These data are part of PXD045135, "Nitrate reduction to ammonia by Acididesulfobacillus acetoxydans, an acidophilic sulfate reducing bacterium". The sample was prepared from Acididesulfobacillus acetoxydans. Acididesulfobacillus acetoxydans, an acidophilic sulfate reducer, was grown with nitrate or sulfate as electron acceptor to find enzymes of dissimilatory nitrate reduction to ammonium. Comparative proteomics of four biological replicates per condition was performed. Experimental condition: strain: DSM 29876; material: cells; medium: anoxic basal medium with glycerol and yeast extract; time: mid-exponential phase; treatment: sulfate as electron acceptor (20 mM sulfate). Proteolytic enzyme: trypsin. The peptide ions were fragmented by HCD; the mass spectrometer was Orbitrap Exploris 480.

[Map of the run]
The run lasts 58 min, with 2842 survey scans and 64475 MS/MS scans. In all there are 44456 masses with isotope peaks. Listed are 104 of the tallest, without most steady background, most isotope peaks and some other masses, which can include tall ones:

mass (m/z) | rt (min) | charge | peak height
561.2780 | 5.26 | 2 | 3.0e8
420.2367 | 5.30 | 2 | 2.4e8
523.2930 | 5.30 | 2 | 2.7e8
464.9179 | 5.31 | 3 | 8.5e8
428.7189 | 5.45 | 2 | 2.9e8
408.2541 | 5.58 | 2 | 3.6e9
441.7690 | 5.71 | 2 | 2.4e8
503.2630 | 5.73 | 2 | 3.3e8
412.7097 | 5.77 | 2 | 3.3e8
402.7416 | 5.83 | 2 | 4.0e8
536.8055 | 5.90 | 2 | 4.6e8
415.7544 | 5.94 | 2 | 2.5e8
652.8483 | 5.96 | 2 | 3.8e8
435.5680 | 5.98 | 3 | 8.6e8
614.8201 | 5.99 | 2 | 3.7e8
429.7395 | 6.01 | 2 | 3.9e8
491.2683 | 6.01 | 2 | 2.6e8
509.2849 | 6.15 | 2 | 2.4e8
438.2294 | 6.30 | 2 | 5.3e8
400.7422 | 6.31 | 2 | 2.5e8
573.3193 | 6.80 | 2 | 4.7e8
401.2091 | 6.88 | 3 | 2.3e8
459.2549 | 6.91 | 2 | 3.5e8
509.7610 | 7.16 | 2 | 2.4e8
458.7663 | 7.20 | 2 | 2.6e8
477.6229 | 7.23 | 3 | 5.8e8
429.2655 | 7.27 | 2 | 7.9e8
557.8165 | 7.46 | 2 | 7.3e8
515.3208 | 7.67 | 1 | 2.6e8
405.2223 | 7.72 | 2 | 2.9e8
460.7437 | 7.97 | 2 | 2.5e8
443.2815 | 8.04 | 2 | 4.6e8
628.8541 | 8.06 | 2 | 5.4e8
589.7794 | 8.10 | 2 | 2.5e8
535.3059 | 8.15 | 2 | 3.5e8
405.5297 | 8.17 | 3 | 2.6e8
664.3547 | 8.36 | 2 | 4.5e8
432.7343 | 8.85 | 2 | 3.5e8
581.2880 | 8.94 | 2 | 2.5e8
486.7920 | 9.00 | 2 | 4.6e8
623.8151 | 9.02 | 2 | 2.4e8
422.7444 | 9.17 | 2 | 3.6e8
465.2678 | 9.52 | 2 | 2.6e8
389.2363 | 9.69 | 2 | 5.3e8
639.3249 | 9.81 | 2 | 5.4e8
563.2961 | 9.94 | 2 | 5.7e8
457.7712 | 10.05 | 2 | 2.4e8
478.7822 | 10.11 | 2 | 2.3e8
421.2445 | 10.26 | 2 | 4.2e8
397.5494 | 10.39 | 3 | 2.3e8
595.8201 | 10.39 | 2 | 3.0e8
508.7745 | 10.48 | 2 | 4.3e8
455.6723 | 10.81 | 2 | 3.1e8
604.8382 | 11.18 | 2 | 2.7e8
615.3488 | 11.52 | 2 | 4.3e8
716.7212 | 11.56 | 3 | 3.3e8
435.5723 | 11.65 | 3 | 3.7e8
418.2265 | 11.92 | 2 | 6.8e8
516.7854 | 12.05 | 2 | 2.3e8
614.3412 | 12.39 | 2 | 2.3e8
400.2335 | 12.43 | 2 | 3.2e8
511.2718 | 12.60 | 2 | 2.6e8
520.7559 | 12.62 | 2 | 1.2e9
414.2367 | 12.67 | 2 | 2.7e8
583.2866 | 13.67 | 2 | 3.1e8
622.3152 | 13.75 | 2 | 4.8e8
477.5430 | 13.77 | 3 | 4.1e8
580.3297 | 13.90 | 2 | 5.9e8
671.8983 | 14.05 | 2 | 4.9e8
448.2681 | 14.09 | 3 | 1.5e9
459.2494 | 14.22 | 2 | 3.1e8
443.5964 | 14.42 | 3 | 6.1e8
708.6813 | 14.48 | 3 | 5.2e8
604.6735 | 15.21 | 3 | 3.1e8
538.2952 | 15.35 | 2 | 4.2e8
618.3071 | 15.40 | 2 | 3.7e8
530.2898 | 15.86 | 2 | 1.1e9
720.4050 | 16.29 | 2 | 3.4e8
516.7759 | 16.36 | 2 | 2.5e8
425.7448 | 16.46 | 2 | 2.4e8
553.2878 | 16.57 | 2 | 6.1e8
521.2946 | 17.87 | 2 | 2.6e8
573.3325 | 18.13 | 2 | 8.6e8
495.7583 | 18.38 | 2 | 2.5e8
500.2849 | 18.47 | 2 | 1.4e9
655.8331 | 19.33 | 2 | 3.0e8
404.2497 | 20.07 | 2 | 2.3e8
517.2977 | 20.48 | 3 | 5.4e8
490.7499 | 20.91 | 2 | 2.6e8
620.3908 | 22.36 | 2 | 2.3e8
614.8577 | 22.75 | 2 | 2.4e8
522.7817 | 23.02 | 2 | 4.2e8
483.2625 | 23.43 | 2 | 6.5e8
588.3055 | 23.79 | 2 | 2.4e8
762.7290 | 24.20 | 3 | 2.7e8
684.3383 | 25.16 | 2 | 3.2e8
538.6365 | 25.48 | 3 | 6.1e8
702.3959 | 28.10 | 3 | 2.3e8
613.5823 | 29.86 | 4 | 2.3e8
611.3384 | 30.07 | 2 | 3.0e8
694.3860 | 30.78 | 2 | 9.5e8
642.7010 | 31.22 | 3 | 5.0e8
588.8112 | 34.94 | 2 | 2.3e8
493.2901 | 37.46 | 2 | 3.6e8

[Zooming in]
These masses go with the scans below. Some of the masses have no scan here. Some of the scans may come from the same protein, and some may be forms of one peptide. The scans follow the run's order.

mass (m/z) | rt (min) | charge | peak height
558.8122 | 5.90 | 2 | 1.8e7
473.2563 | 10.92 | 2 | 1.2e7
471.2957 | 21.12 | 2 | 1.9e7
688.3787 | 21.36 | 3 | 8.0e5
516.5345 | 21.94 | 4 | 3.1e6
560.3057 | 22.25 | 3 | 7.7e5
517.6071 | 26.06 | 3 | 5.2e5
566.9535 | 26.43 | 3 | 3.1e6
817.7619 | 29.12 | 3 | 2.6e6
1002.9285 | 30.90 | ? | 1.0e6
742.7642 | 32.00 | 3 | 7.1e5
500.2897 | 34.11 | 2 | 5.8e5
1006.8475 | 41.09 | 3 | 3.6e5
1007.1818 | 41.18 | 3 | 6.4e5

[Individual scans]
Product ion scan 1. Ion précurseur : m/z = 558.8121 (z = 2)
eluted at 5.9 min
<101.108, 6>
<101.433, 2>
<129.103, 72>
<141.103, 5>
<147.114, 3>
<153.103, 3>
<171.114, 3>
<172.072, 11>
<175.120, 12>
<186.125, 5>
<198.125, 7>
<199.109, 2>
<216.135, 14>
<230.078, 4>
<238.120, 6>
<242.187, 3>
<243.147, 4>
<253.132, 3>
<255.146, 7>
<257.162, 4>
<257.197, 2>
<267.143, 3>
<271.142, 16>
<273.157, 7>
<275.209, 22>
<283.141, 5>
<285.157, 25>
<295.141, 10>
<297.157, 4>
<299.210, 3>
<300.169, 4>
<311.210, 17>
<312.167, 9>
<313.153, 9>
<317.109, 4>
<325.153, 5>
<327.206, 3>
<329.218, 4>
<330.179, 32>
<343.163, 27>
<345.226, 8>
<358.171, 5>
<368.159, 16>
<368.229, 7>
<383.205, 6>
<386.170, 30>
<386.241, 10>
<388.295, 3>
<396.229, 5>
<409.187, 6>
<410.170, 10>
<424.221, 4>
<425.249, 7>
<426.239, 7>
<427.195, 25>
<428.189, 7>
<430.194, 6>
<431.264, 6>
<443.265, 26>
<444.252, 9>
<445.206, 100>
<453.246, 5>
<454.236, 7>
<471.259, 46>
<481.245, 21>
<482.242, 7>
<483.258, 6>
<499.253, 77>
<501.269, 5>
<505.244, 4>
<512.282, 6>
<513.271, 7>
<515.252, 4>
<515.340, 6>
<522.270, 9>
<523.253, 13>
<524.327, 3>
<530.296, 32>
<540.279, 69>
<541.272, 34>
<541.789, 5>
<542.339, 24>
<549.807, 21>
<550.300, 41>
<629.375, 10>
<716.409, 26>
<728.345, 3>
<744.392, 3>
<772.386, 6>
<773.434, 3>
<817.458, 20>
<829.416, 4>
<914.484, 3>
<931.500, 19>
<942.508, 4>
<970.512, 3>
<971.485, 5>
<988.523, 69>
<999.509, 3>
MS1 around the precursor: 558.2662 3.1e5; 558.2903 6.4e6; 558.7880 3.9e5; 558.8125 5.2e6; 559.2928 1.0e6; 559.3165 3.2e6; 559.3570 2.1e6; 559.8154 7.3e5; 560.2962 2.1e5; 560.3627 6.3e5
Peak labels: 175.12 -> y1+, 345.23 -> y3+, 629.38 -> y6+, 716.41 -> y7+, 817.46 -> y8+, 931.50 -> y9+, 988.52 -> y10+, 186.13 -> b2+, 300.17 -> b3+, 829.42 -> b9+, 942.51 -> b10+, 970.51 -> y10-H2O+, 283.14 -> b3-NH3+, 383.21 -> b4-H2O+, 101.11 -> a1+, 549.81 -> prec-H2O++, 550.30 -> prec-NH3++, 285.16 -> internal NAV
Interpretation: KGNTSNAVGLR
Posterior probability: 99%
Lower-ranked matches: none found
Protein: CRISPR associated protein Cas6 (DEACI_0128, A0A8S0W543)

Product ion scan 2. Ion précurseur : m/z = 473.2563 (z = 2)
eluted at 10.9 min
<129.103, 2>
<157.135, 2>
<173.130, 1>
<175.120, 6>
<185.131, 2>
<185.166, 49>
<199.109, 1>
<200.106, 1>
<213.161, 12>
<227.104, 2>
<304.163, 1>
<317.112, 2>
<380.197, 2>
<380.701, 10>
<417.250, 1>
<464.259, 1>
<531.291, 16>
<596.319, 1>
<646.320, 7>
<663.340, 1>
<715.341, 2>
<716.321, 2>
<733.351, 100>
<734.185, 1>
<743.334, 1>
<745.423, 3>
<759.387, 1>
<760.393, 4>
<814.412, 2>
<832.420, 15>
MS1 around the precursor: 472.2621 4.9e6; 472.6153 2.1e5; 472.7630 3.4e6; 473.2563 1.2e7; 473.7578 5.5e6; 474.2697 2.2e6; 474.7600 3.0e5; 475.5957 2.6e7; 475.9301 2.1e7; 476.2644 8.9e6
Peak labels: 175.12 -> y1+, 304.16 -> y2+, 417.25 -> y3+, 531.29 -> y4+, 646.32 -> y5+, 733.35 -> y6+, 832.42 -> y7+, 213.16 -> b2+, 715.34 -> y6-H2O+, 716.32 -> y6-NH3+, 814.41 -> y7-H2O+, 185.17 -> a2+, 317.11 -> internal SDN
Interpretation: LVSDNLER
Posterior probability: 99%
Lower-ranked matches: none found
Protein: CRISPR associated protein Cas6 (DEACI_0128, A0A8S0W543)

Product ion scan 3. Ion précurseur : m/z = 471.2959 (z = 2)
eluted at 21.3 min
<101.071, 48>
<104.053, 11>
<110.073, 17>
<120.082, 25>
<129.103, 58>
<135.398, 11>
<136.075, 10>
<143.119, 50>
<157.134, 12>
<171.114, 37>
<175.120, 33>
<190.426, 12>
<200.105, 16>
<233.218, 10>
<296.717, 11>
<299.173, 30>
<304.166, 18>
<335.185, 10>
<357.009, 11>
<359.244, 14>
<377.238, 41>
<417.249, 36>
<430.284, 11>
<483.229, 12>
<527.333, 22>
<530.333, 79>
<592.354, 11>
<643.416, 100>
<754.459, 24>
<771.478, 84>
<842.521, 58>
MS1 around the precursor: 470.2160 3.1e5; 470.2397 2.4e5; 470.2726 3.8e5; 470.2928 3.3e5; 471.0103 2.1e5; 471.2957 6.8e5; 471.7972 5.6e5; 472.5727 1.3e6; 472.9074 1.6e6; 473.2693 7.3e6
Peak labels: 175.12 -> y1+, 304.17 -> y2+, 417.25 -> y3+, 530.33 -> y4+, 643.42 -> y5+, 771.48 -> y6+, 842.52 -> y7+, 171.11 -> b2+, 299.17 -> b3+, 754.46 -> y6-NH3+, 377.24 -> y6-H2O++, 143.12 -> a2+, 200.11 -> internal AQ, 101.07 -> immonium Q
Interpretation: VAQLLLER
Posterior probability: 95%
Lower-ranked matches: AVQLLIER 5%
Protein: Cobalt-precorrin-7 (C15)-methyltransferase [decarboxylating]/trimethylsulfonium-tetrahydrofolate N-methyltransferase (DEACI_2573, A0A8S0WGH9)

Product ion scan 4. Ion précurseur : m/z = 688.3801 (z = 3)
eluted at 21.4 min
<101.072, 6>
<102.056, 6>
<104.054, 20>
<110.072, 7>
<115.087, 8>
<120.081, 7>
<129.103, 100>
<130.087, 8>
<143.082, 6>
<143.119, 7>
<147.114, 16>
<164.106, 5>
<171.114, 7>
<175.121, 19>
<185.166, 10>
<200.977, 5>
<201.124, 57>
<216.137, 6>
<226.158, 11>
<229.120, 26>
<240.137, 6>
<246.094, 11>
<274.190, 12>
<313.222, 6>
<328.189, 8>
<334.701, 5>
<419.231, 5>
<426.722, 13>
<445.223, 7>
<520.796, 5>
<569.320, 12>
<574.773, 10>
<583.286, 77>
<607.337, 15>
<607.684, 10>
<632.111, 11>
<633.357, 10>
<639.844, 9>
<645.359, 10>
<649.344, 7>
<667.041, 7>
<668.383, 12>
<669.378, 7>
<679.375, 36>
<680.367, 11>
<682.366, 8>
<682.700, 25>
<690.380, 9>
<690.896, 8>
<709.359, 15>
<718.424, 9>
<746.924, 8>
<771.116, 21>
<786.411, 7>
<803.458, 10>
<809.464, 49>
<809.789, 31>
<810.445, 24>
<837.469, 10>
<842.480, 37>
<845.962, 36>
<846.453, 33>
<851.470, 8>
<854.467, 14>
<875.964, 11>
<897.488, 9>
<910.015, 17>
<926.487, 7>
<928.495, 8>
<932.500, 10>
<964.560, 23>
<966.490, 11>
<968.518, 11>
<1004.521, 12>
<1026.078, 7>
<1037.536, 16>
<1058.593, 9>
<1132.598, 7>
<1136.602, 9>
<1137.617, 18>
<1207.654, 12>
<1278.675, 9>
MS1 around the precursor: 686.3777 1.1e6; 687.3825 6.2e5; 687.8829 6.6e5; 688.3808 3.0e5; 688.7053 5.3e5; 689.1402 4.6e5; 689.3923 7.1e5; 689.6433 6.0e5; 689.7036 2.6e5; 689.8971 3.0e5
Peak labels: 175.12 -> y1+, 274.19 -> y2+, 668.38 -> y5+, 334.70 -> y5++, 854.47 -> y6+, 520.80 -> y8++, 1137.62 -> y9+, 569.32 -> y9++, 932.50 -> y16++, 926.49 -> b9+, 419.23 -> y6-NH3++, 682.37 -> prec-H2O+++, 682.70 -> prec-NH3+++, 102.06 -> immonium E, 110.07 -> immonium H
Interpretation: KAAGLEELNPSVWHKEVR
Posterior probability: 90%
Lower-ranked matches: none found
Protein: CRISPR associated protein Cas6 (DEACI_0128, A0A8S0W543)
Likely interfering peptide: MNKAELVAAVAEKTDMSKK, charge 3, m/z 688.70; its peaks: 147.11 -> y1+, 246.09 -> b2+, 709.36 -> y6+, 928.50 -> b9+, 1037.54 -> y9+, 1136.60 -> y10+, 1278.68 -> y12+

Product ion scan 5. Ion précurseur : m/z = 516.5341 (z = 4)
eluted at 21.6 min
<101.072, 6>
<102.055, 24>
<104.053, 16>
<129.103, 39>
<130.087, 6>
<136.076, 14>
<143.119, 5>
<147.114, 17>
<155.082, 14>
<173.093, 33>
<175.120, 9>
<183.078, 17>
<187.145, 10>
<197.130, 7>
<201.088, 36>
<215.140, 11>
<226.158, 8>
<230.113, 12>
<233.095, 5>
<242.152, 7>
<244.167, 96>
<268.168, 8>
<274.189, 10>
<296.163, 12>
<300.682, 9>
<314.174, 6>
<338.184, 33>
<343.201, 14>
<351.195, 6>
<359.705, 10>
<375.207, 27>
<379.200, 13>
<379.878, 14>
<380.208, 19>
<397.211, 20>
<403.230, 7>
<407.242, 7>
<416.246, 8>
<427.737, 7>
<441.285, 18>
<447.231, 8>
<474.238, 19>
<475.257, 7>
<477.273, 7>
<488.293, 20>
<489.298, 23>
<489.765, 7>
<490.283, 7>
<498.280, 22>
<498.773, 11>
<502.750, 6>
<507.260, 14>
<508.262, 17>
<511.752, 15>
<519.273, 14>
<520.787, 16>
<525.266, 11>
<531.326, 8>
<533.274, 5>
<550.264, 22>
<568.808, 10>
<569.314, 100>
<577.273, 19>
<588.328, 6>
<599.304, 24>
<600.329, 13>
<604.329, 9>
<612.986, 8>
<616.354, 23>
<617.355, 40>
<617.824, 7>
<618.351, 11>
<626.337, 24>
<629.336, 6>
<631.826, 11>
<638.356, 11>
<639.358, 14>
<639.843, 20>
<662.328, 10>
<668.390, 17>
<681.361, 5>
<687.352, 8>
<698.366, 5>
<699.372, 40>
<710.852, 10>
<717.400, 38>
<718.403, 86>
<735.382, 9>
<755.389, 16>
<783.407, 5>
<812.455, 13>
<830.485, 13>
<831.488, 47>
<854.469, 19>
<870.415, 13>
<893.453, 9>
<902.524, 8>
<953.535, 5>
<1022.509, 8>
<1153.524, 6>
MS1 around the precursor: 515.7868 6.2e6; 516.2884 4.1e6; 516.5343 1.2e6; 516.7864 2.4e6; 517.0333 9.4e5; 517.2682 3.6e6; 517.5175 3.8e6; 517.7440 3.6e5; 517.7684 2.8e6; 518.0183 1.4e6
The same neutral mass as scan 4, in a different charge state and at about the same time. Recurring here: scan 4's y1+, y2+, y5+, y6+, y8++ and y9++.
Peak labels: 175.12 -> y1+, 274.19 -> y2+, 403.23 -> y3+, 531.33 -> y4+, 668.39 -> y5+, 854.47 -> y6+, 427.74 -> y6++, 953.54 -> y7+, 477.27 -> y7++, 520.79 -> y8++, 569.31 -> y9++, 379.88 -> y9+++, 626.34 -> y10++, 441.29 -> b5+, 699.37 -> b7+, 812.46 -> b8+, 698.37 -> b13++, 617.82 -> y10-NH3++, 681.36 -> b7-H2O+, 242.15 -> internal AGL, 102.06 -> immonium E
Interpretation: KAAGLEELNPSVWHKEVR
Posterior probability: 99%
Lower-ranked matches: none found
Protein: CRISPR associated protein Cas6 (DEACI_0128, A0A8S0W543)
Likely interfering peptide: EALTQIMPK, charge 2, m/z 515.79; its peaks: 147.11 -> y1+, 201.09 -> b2+, 244.17 -> y2+, 314.17 -> b3+, 375.21 -> y3+, 488.29 -> y4+, 616.35 -> y5+, 717.40 -> y6+, 830.49 -> y7+

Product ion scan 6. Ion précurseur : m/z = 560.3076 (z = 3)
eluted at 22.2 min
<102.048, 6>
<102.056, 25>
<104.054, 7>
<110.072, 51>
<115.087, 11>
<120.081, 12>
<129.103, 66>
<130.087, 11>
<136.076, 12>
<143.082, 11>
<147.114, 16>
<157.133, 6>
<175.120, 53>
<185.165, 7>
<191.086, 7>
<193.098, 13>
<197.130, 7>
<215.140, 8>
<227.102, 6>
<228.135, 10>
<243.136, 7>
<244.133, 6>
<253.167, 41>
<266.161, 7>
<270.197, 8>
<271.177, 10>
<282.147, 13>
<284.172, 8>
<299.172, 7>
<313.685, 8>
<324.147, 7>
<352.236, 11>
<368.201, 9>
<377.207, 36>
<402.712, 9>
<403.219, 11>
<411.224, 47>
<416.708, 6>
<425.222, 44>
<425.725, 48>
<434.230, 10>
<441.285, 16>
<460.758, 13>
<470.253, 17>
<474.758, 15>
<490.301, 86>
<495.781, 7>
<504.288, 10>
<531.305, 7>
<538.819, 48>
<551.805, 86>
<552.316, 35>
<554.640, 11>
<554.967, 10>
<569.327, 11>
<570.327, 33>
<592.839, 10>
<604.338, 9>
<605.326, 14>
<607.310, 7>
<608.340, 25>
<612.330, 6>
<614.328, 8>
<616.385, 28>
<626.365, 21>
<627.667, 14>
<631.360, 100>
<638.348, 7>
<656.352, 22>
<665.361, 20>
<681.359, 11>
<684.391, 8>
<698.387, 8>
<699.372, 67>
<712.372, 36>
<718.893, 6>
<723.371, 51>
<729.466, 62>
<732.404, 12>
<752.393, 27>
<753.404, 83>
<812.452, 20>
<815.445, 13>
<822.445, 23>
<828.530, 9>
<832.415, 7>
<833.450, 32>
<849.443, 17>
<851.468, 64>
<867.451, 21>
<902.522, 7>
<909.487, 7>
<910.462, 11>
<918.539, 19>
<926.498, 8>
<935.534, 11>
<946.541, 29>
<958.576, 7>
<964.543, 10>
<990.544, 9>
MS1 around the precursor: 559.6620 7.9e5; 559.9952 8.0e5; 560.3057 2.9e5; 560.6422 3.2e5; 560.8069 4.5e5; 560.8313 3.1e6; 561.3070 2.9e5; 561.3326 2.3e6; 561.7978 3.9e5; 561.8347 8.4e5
Against scan 5, the neutral mass is about 384.21 Da lighter. The peaks in common include scan 5's b5+, b7+ and b8+. Moved by the same mass, divided by the ion's charge: that scan's y4+ to 147.11 (y1+ here), y6+ to 470.25 (y3+ here), y7+ to 569.33 (y4+ here), y9++ to 377.21 (y6++ here), y10++ to 434.23 (y7++ here).
Peak labels: 147.11 -> y1+, 284.17 -> y2+, 470.25 -> y3+, 569.33 -> y4+, 656.35 -> y5+, 753.40 -> y6+, 377.21 -> y6++, 867.45 -> y7+, 434.23 -> y7++, 271.18 -> b3+, 441.29 -> b5+, 570.33 -> b6+, 699.37 -> b7+, 812.45 -> b8+, 926.50 -> b9+, 605.33 -> b12++, 129.10 -> y1-H2O+, 130.09 -> y1-NH3+, 266.16 -> y2-H2O+, 638.35 -> y5-H2O+, 368.20 -> y6-H2O++, 849.44 -> y7-H2O+, 425.22 -> y7-H2O++, 253.17 -> b3-H2O+, 552.32 -> b6-H2O+, 681.36 -> b7-H2O+, 102.06 -> immonium E, 110.07 -> immonium H, 425.73 -> y7-H2O++ 13C
Interpretation: KAAGLEELNPSVWHK
Posterior probability: 99%
Lower-ranked matches: none found
Protein: CRISPR associated protein Cas6 (DEACI_0128, A0A8S0W543)
Likely interfering peptide: ALREAGNHVISILGAR, charge 3, m/z 559.66; its peaks: 175.12 -> y1+, 616.39 -> y6+, 712.37 -> b7+, 729.47 -> y7+, 828.53 -> y8+

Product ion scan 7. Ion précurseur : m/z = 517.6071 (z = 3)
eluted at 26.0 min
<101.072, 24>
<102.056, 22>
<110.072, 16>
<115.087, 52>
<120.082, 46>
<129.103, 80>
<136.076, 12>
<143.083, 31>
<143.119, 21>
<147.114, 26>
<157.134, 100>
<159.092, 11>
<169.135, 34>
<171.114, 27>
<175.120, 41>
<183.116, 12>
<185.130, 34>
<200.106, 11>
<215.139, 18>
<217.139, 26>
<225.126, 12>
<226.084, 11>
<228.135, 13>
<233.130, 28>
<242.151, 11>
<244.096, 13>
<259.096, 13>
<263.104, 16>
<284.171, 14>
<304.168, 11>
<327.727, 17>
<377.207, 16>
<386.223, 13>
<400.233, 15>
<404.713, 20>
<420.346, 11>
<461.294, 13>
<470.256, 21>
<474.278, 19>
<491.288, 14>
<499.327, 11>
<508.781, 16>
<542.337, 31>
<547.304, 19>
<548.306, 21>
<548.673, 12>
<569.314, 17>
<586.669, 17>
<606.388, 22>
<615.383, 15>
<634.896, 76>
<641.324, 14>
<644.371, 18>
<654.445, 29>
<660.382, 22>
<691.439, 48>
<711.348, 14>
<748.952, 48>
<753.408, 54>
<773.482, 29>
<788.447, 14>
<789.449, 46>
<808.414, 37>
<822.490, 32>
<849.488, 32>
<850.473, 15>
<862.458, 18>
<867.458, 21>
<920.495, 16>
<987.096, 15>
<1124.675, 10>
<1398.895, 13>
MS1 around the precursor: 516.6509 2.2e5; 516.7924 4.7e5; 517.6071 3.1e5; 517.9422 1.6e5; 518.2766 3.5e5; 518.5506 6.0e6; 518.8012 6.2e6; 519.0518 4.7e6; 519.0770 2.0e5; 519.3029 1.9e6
Against scan 6, the neutral mass is about 128.10 Da lighter. Recurring here: scan 6's y1+, y2+, y3+, y4+, y6+, y6++ and y7+.
Peak labels: 147.11 -> y1+, 284.17 -> y2+, 470.26 -> y3+, 569.31 -> y4+, 753.41 -> y6+, 377.21 -> y6++, 867.46 -> y7+, 143.08 -> b2+, 200.11 -> b3+, 129.10 -> y1-H2O+, 115.09 -> a2+, 102.06 -> immonium E, 110.07 -> immonium H, 159.09 -> immonium W
Interpretation: AAGLEELNPSVWHK
Posterior probability: 99%
Lower-ranked matches: none found
Protein: CRISPR associated protein Cas6 (DEACI_0128, A0A8S0W543)

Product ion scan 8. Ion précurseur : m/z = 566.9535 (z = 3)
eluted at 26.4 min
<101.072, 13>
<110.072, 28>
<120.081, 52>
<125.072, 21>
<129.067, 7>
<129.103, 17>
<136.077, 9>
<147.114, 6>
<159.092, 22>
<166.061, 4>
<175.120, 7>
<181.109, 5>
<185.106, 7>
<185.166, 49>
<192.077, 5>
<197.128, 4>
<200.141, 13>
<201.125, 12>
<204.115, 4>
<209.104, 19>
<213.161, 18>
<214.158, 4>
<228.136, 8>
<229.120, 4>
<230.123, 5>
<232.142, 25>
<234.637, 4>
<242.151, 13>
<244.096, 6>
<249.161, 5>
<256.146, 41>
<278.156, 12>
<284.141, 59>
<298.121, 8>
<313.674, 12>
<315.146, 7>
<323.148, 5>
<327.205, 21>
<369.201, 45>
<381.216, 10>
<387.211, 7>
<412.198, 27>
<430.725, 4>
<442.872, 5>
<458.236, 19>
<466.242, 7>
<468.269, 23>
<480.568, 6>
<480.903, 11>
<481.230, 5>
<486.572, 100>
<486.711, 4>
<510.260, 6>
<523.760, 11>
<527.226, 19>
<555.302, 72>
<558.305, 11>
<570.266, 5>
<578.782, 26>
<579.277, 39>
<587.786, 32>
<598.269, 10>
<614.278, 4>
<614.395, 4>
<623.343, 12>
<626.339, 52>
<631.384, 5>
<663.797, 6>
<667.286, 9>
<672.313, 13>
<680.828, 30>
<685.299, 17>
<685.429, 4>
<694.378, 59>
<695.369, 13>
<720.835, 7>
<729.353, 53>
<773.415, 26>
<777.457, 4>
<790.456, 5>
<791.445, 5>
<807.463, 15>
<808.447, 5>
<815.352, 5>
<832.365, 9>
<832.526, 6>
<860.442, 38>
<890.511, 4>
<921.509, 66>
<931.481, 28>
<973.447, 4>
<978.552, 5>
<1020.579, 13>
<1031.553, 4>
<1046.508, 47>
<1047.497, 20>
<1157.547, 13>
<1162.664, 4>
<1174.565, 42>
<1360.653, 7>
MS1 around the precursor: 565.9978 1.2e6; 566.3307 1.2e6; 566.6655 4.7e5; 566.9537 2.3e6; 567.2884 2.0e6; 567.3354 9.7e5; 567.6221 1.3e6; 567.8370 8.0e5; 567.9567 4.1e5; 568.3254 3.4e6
Peak labels: 175.12 -> y1+, 232.14 -> y2+, 369.20 -> y3+, 185.11 -> y3++, 468.27 -> y4+, 234.64 -> y4++, 555.30 -> y5+, 278.16 -> y5++, 626.34 -> y6+, 313.67 -> y6++, 773.42 -> y7+, 387.21 -> y7++, 860.44 -> y8+, 430.73 -> y8++, 931.48 -> y9+, 466.24 -> y9++, 1046.51 -> y10+, 523.76 -> y10++, 1174.57 -> y11+, 587.79 -> y11++, 1360.65 -> y12+, 680.83 -> y12++, 729.35 -> y13++, 486.57 -> y13+++, 129.07 -> b2+, 242.15 -> b3+, 1157.55 -> y11-NH3+, 578.78 -> y11-H2O++, 579.28 -> y11-NH3++, 672.31 -> y12-NH3++, 720.84 -> y13-NH3++, 101.07 -> a2+, 214.16 -> a3+, 244.10 -> internal QD, 256.15 -> internal PW-CO, 284.14 -> internal PW, 315.15 -> internal WQ, 412.20 -> internal PWQ, 527.23 -> internal PWQD, 598.27 -> internal PWQDA, 685.30 -> internal PWQDAS, 110.07 -> immonium H, 120.08 -> immonium F, 159.09 -> immonium W
Interpretation: AGIPWQDASFASVHGR
Posterior probability: 99%
Lower-ranked matches: none found
Protein: Cobalt-precorrin-7 (C15)-methyltransferase [decarboxylating]/trimethylsulfonium-tetrahydrofolate N-methyltransferase (DEACI_2573, A0A8S0WGH9)
Likely interfering peptide: LVNIAIEAYK, charge 2, m/z 567.34; its peaks: 147.11 -> y1+, 213.16 -> b2+, 327.21 -> b3+, 381.22 -> y3+, 510.26 -> y4+, 623.34 -> y5+, 694.38 -> y6+, 807.46 -> y7+, 921.51 -> y8+, 1020.58 -> y9+

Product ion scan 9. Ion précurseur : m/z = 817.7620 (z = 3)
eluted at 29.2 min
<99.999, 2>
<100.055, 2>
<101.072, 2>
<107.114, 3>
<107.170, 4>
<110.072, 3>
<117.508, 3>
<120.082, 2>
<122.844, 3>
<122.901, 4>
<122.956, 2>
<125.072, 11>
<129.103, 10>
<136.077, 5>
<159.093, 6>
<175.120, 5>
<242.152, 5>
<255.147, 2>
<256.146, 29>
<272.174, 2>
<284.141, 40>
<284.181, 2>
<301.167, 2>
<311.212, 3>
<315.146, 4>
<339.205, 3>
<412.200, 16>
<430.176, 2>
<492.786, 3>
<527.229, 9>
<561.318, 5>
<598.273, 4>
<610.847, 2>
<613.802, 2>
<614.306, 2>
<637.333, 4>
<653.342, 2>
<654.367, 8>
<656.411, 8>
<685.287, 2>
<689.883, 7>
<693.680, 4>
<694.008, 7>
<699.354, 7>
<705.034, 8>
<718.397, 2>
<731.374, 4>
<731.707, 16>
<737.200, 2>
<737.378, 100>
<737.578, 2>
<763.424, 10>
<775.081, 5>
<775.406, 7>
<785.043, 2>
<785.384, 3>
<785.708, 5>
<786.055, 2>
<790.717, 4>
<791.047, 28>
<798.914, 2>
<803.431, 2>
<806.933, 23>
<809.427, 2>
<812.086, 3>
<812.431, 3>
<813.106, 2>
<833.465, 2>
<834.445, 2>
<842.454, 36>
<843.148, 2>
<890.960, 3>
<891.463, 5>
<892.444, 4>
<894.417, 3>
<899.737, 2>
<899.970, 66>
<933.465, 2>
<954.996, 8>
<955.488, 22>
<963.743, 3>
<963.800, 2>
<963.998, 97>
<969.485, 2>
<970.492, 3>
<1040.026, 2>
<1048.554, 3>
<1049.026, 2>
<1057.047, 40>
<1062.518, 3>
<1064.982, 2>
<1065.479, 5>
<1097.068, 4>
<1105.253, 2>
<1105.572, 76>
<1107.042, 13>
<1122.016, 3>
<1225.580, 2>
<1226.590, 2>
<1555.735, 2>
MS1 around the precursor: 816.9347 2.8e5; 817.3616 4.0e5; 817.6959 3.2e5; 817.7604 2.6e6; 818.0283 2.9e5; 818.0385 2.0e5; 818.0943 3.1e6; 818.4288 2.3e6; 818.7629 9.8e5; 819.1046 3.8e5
Relative to scan 8, this peptide measures about 752.43 Da heavier. Shared peaks include that scan's b3+ and y1+. Moved by the same mass, divided by the ion's charge: that scan's y3++ to 561.32 (y10++ here), y4++ to 610.85 (y11++ here), y5++ to 654.37 (y12++ here), y6++ to 689.88 (y13++ here), y7++ to 763.42 (y14++ here).
Peak labels: 175.12 -> y1+, 272.17 -> y2+, 656.41 -> y6+, 492.79 -> y9++, 561.32 -> y10++, 610.85 -> y11++, 654.37 -> y12++, 689.88 -> y13++, 763.42 -> y14++, 806.93 -> y15++, 842.45 -> y16++, 899.97 -> y17++, 964.00 -> y18++, 1057.05 -> y19++, 1105.57 -> y20++, 737.38 -> y20+++, 242.15 -> b3+, 339.21 -> b4+, 653.34 -> b6+, 255.15 -> y2-NH3+, 890.96 -> y17-H2O++, 891.46 -> y17-NH3++, 955.00 -> y18-H2O++, 955.49 -> y18-NH3++, 1097.07 -> y20-NH3++, 101.07 -> a2+, 311.21 -> a4+, 812.09 -> prec-NH3+++, 256.15 -> internal PW-CO, 284.14 -> internal PW, 315.15 -> internal WQ, 412.20 -> internal PWQ, 430.18 -> internal WQD, 527.23 -> internal PWQD, 110.07 -> immonium H, 120.08 -> immonium F, 159.09 -> immonium W
Interpretation: AGIPWQDASFASVHGRDLASLPR
Posterior probability: 99%
Lower-ranked matches: none found
Protein: Cobalt-precorrin-7 (C15)-methyltransferase [decarboxylating]/trimethylsulfonium-tetrahydrofolate N-methyltransferase (DEACI_2573, A0A8S0WGH9)

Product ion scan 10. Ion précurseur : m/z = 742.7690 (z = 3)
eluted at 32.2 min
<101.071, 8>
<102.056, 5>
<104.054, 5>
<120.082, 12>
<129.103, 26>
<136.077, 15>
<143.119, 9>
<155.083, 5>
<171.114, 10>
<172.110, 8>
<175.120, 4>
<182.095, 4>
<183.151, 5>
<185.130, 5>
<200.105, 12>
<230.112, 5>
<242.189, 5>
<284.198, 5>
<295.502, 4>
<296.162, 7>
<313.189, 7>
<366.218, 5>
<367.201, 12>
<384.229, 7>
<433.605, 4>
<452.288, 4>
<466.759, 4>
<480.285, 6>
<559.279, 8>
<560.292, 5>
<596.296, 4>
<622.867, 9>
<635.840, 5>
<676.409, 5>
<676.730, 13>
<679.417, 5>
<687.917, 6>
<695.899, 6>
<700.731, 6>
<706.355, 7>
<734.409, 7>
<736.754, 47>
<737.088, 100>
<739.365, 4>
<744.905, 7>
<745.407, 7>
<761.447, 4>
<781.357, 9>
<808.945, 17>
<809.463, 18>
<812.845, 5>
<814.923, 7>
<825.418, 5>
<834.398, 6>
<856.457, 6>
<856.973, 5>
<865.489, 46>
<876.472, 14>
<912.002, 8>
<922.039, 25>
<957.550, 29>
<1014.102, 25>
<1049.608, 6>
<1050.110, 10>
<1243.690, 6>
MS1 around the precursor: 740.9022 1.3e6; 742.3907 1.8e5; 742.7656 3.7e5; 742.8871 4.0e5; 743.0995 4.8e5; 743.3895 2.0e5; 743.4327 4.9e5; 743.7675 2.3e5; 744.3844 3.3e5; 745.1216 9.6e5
Peak labels: 175.12 -> y1+, 559.28 -> y5+, 706.36 -> y6+, 876.47 -> y8+, 622.87 -> y11++, 744.91 -> y13++, 808.95 -> y14++, 865.49 -> y15++, 922.04 -> y16++, 957.55 -> y17++, 1014.10 -> y18++, 1049.61 -> y19++, 200.11 -> b2+, 313.19 -> b3+, 384.23 -> b4+, 856.97 -> y15-NH3++, 182.10 -> b2-H2O+, 296.16 -> b3-NH3+, 366.22 -> b4-H2O+, 367.20 -> b4-NH3+, 480.29 -> b5-NH3+, 695.90 -> b13-NH3++, 101.07 -> a1+, 172.11 -> a2+, 736.75 -> prec-H2O+++, 737.09 -> prec-NH3+++, 143.12 -> internal LG-CO, 171.11 -> internal LG, 185.13 -> internal AL, 242.19 -> internal LK, 284.20 -> internal LGL, 102.06 -> immonium E, 120.08 -> immonium F, 745.41 -> y13++ 13C, 1050.11 -> y19++ 13C
Interpretation: QALAILKEDRVLGLFPEGTR
Posterior probability: 90%
Lower-ranked matches: none found
Protein: 1-acyl-sn-glycerol-3-phosphate acyltransferase (DEACI_2599, A0A8S0VXL7)

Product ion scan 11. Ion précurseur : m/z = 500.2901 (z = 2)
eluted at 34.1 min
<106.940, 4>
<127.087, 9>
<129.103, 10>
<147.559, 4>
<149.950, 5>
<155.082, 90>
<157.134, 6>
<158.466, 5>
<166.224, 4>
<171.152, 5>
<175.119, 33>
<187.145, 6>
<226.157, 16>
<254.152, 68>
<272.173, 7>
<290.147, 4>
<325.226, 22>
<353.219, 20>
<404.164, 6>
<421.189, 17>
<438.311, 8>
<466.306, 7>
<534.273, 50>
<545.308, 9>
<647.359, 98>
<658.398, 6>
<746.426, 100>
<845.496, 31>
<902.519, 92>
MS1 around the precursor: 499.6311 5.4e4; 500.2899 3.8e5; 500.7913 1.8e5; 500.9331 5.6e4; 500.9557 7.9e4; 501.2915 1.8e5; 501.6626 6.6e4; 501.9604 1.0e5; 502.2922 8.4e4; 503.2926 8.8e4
Peak labels: 175.12 -> y1+, 290.15 -> y2+, 421.19 -> y3+, 534.27 -> y4+, 647.36 -> y5+, 746.43 -> y6+, 845.50 -> y7+, 902.52 -> y8+, 155.08 -> b2+, 254.15 -> b3+, 353.22 -> b4+, 466.31 -> b5+, 404.16 -> y3-NH3+, 127.09 -> a2+, 226.16 -> a3+, 325.23 -> a4+, 438.31 -> a5+
Interpretation: PGVVLIMDR
Posterior probability: 99%
Lower-ranked matches: none found
Protein: 1-acyl-sn-glycerol-3-phosphate acyltransferase (DEACI_2599, A0A8S0VXL7)

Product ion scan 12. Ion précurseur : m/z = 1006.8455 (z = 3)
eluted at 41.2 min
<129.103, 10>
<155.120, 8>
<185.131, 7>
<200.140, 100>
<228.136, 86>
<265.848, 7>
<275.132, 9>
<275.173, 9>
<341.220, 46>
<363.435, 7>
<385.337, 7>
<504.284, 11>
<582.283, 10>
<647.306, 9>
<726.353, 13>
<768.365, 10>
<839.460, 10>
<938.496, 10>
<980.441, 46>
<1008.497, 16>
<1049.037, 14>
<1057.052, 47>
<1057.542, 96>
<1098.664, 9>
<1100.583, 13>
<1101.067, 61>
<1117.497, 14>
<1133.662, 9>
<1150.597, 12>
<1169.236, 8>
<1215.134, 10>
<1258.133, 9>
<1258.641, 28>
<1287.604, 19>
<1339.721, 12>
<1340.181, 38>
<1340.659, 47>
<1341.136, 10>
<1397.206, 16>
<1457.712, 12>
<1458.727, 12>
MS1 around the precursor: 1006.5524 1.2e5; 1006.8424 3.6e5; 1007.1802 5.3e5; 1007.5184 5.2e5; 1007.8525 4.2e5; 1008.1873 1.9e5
Peak labels: 275.17 -> y3+, 768.37 -> y8+, 980.44 -> y10+, 1117.50 -> y11+, 1287.60 -> y13+, 1457.71 -> y15+, 1057.05 -> y21++, 1258.13 -> y25++, 228.14 -> b2+, 341.22 -> b3+, 504.28 -> b4+, 129.10 -> y1-H2O+, 200.14 -> a2+, 1458.73 -> y15+ 13C
Interpretation: NIIYSEVSPGFLIQGLGLHPDGESGYAGK
Posterior probability: 90%
Lower-ranked matches: none found
Protein: Uncharacterized protein (DEACI_0170, A0A8S0W9T6)

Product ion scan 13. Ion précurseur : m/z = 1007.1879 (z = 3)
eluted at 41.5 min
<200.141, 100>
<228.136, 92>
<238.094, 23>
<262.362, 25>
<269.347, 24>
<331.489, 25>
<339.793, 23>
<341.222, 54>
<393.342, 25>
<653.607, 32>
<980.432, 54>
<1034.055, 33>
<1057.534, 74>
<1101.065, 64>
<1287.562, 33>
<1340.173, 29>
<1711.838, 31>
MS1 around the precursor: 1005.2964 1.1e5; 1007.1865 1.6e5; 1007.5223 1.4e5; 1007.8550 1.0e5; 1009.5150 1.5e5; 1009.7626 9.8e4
Peak labels: 980.43 -> y10+, 1057.53 -> y21++, 1101.07 -> y22++, 1340.17 -> y26++, 228.14 -> b2+, 341.22 -> b3+, 200.14 -> a2+
Interpretation: NIIYSEVSPGFLIQ(deam)GLGLHPDGESGYAGK
Posterior probability: 50%
Lower-ranked matches: none found
Protein: Uncharacterized protein (DEACI_0170, A0A8S0W9T6), if the peptide is right

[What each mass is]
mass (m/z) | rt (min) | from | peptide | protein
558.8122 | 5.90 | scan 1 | KGNTSNAVGLR | CRISPR associated protein Cas6 (A0A8S0W543)
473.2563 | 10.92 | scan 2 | LVSDNLER | CRISPR associated protein Cas6 (A0A8S0W543)
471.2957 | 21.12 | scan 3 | VAQLLLER | Cobalt-precorrin-7 (C15)-methyltransferase [decarboxylating]/trimethylsulfonium-tetrahydrofolate N-methyltransferase (A0A8S0WGH9)
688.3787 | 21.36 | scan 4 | KAAGLEELNPSVWHKEVR | CRISPR associated protein Cas6 (A0A8S0W543)
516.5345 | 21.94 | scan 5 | KAAGLEELNPSVWHKEVR | CRISPR associated protein Cas6 (A0A8S0W543)
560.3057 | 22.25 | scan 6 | KAAGLEELNPSVWHK | CRISPR associated protein Cas6 (A0A8S0W543)
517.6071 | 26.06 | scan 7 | AAGLEELNPSVWHK | CRISPR associated protein Cas6 (A0A8S0W543)
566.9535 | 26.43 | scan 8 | AGIPWQDASFASVHGR | Cobalt-precorrin-7 (C15)-methyltransferase [decarboxylating]/trimethylsulfonium-tetrahydrofolate N-methyltransferase (A0A8S0WGH9)
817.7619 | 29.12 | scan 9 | AGIPWQDASFASVHGRDLASLPR | Cobalt-precorrin-7 (C15)-methyltransferase [decarboxylating]/trimethylsulfonium-tetrahydrofolate N-methyltransferase (A0A8S0WGH9)
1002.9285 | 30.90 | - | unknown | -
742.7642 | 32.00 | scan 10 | QALAILKEDRVLGLFPEGTR | 1-acyl-sn-glycerol-3-phosphate acyltransferase (A0A8S0VXL7)
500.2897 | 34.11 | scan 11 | PGVVLIMDR | 1-acyl-sn-glycerol-3-phosphate acyltransferase (A0A8S0VXL7)
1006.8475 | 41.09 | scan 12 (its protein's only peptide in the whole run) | NIIYSEVSPGFLIQGLGLHPDGESGYAGK | Uncharacterized protein (A0A8S0W9T6) (rests on one peptide)
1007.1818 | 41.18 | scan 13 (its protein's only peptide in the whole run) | NIIYSEVSPGFLIQ(deam)GLGLHPDGESGYAGK (only a guess) | Uncharacterized protein (A0A8S0W9T6), if the peptide is right (rests on one peptide)

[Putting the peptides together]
- Scans 1, 2, 4, 5, 6 and 7: 5 peptides of CRISPR associated protein Cas6 (DEACI_0128, A0A8S0W543). These scans cover residues 177-202 and 281-291 of its 351 residues.
- Scans 3, 8 and 9: 3 peptides of Cobalt-precorrin-7 (C15)-methyltransferase [decarboxylating]/trimethylsulfonium-tetrahydrofolate N-methyltransferase (DEACI_2573, A0A8S0WGH9). These scans cover residues 112-134 and 153-160 of its 405 residues.
- Scans 10 and 11: 2 peptides of 1-acyl-sn-glycerol-3-phosphate acyltransferase (DEACI_2599, A0A8S0VXL7). These scans cover residues 95-114 and 125-133 of its 194 residues.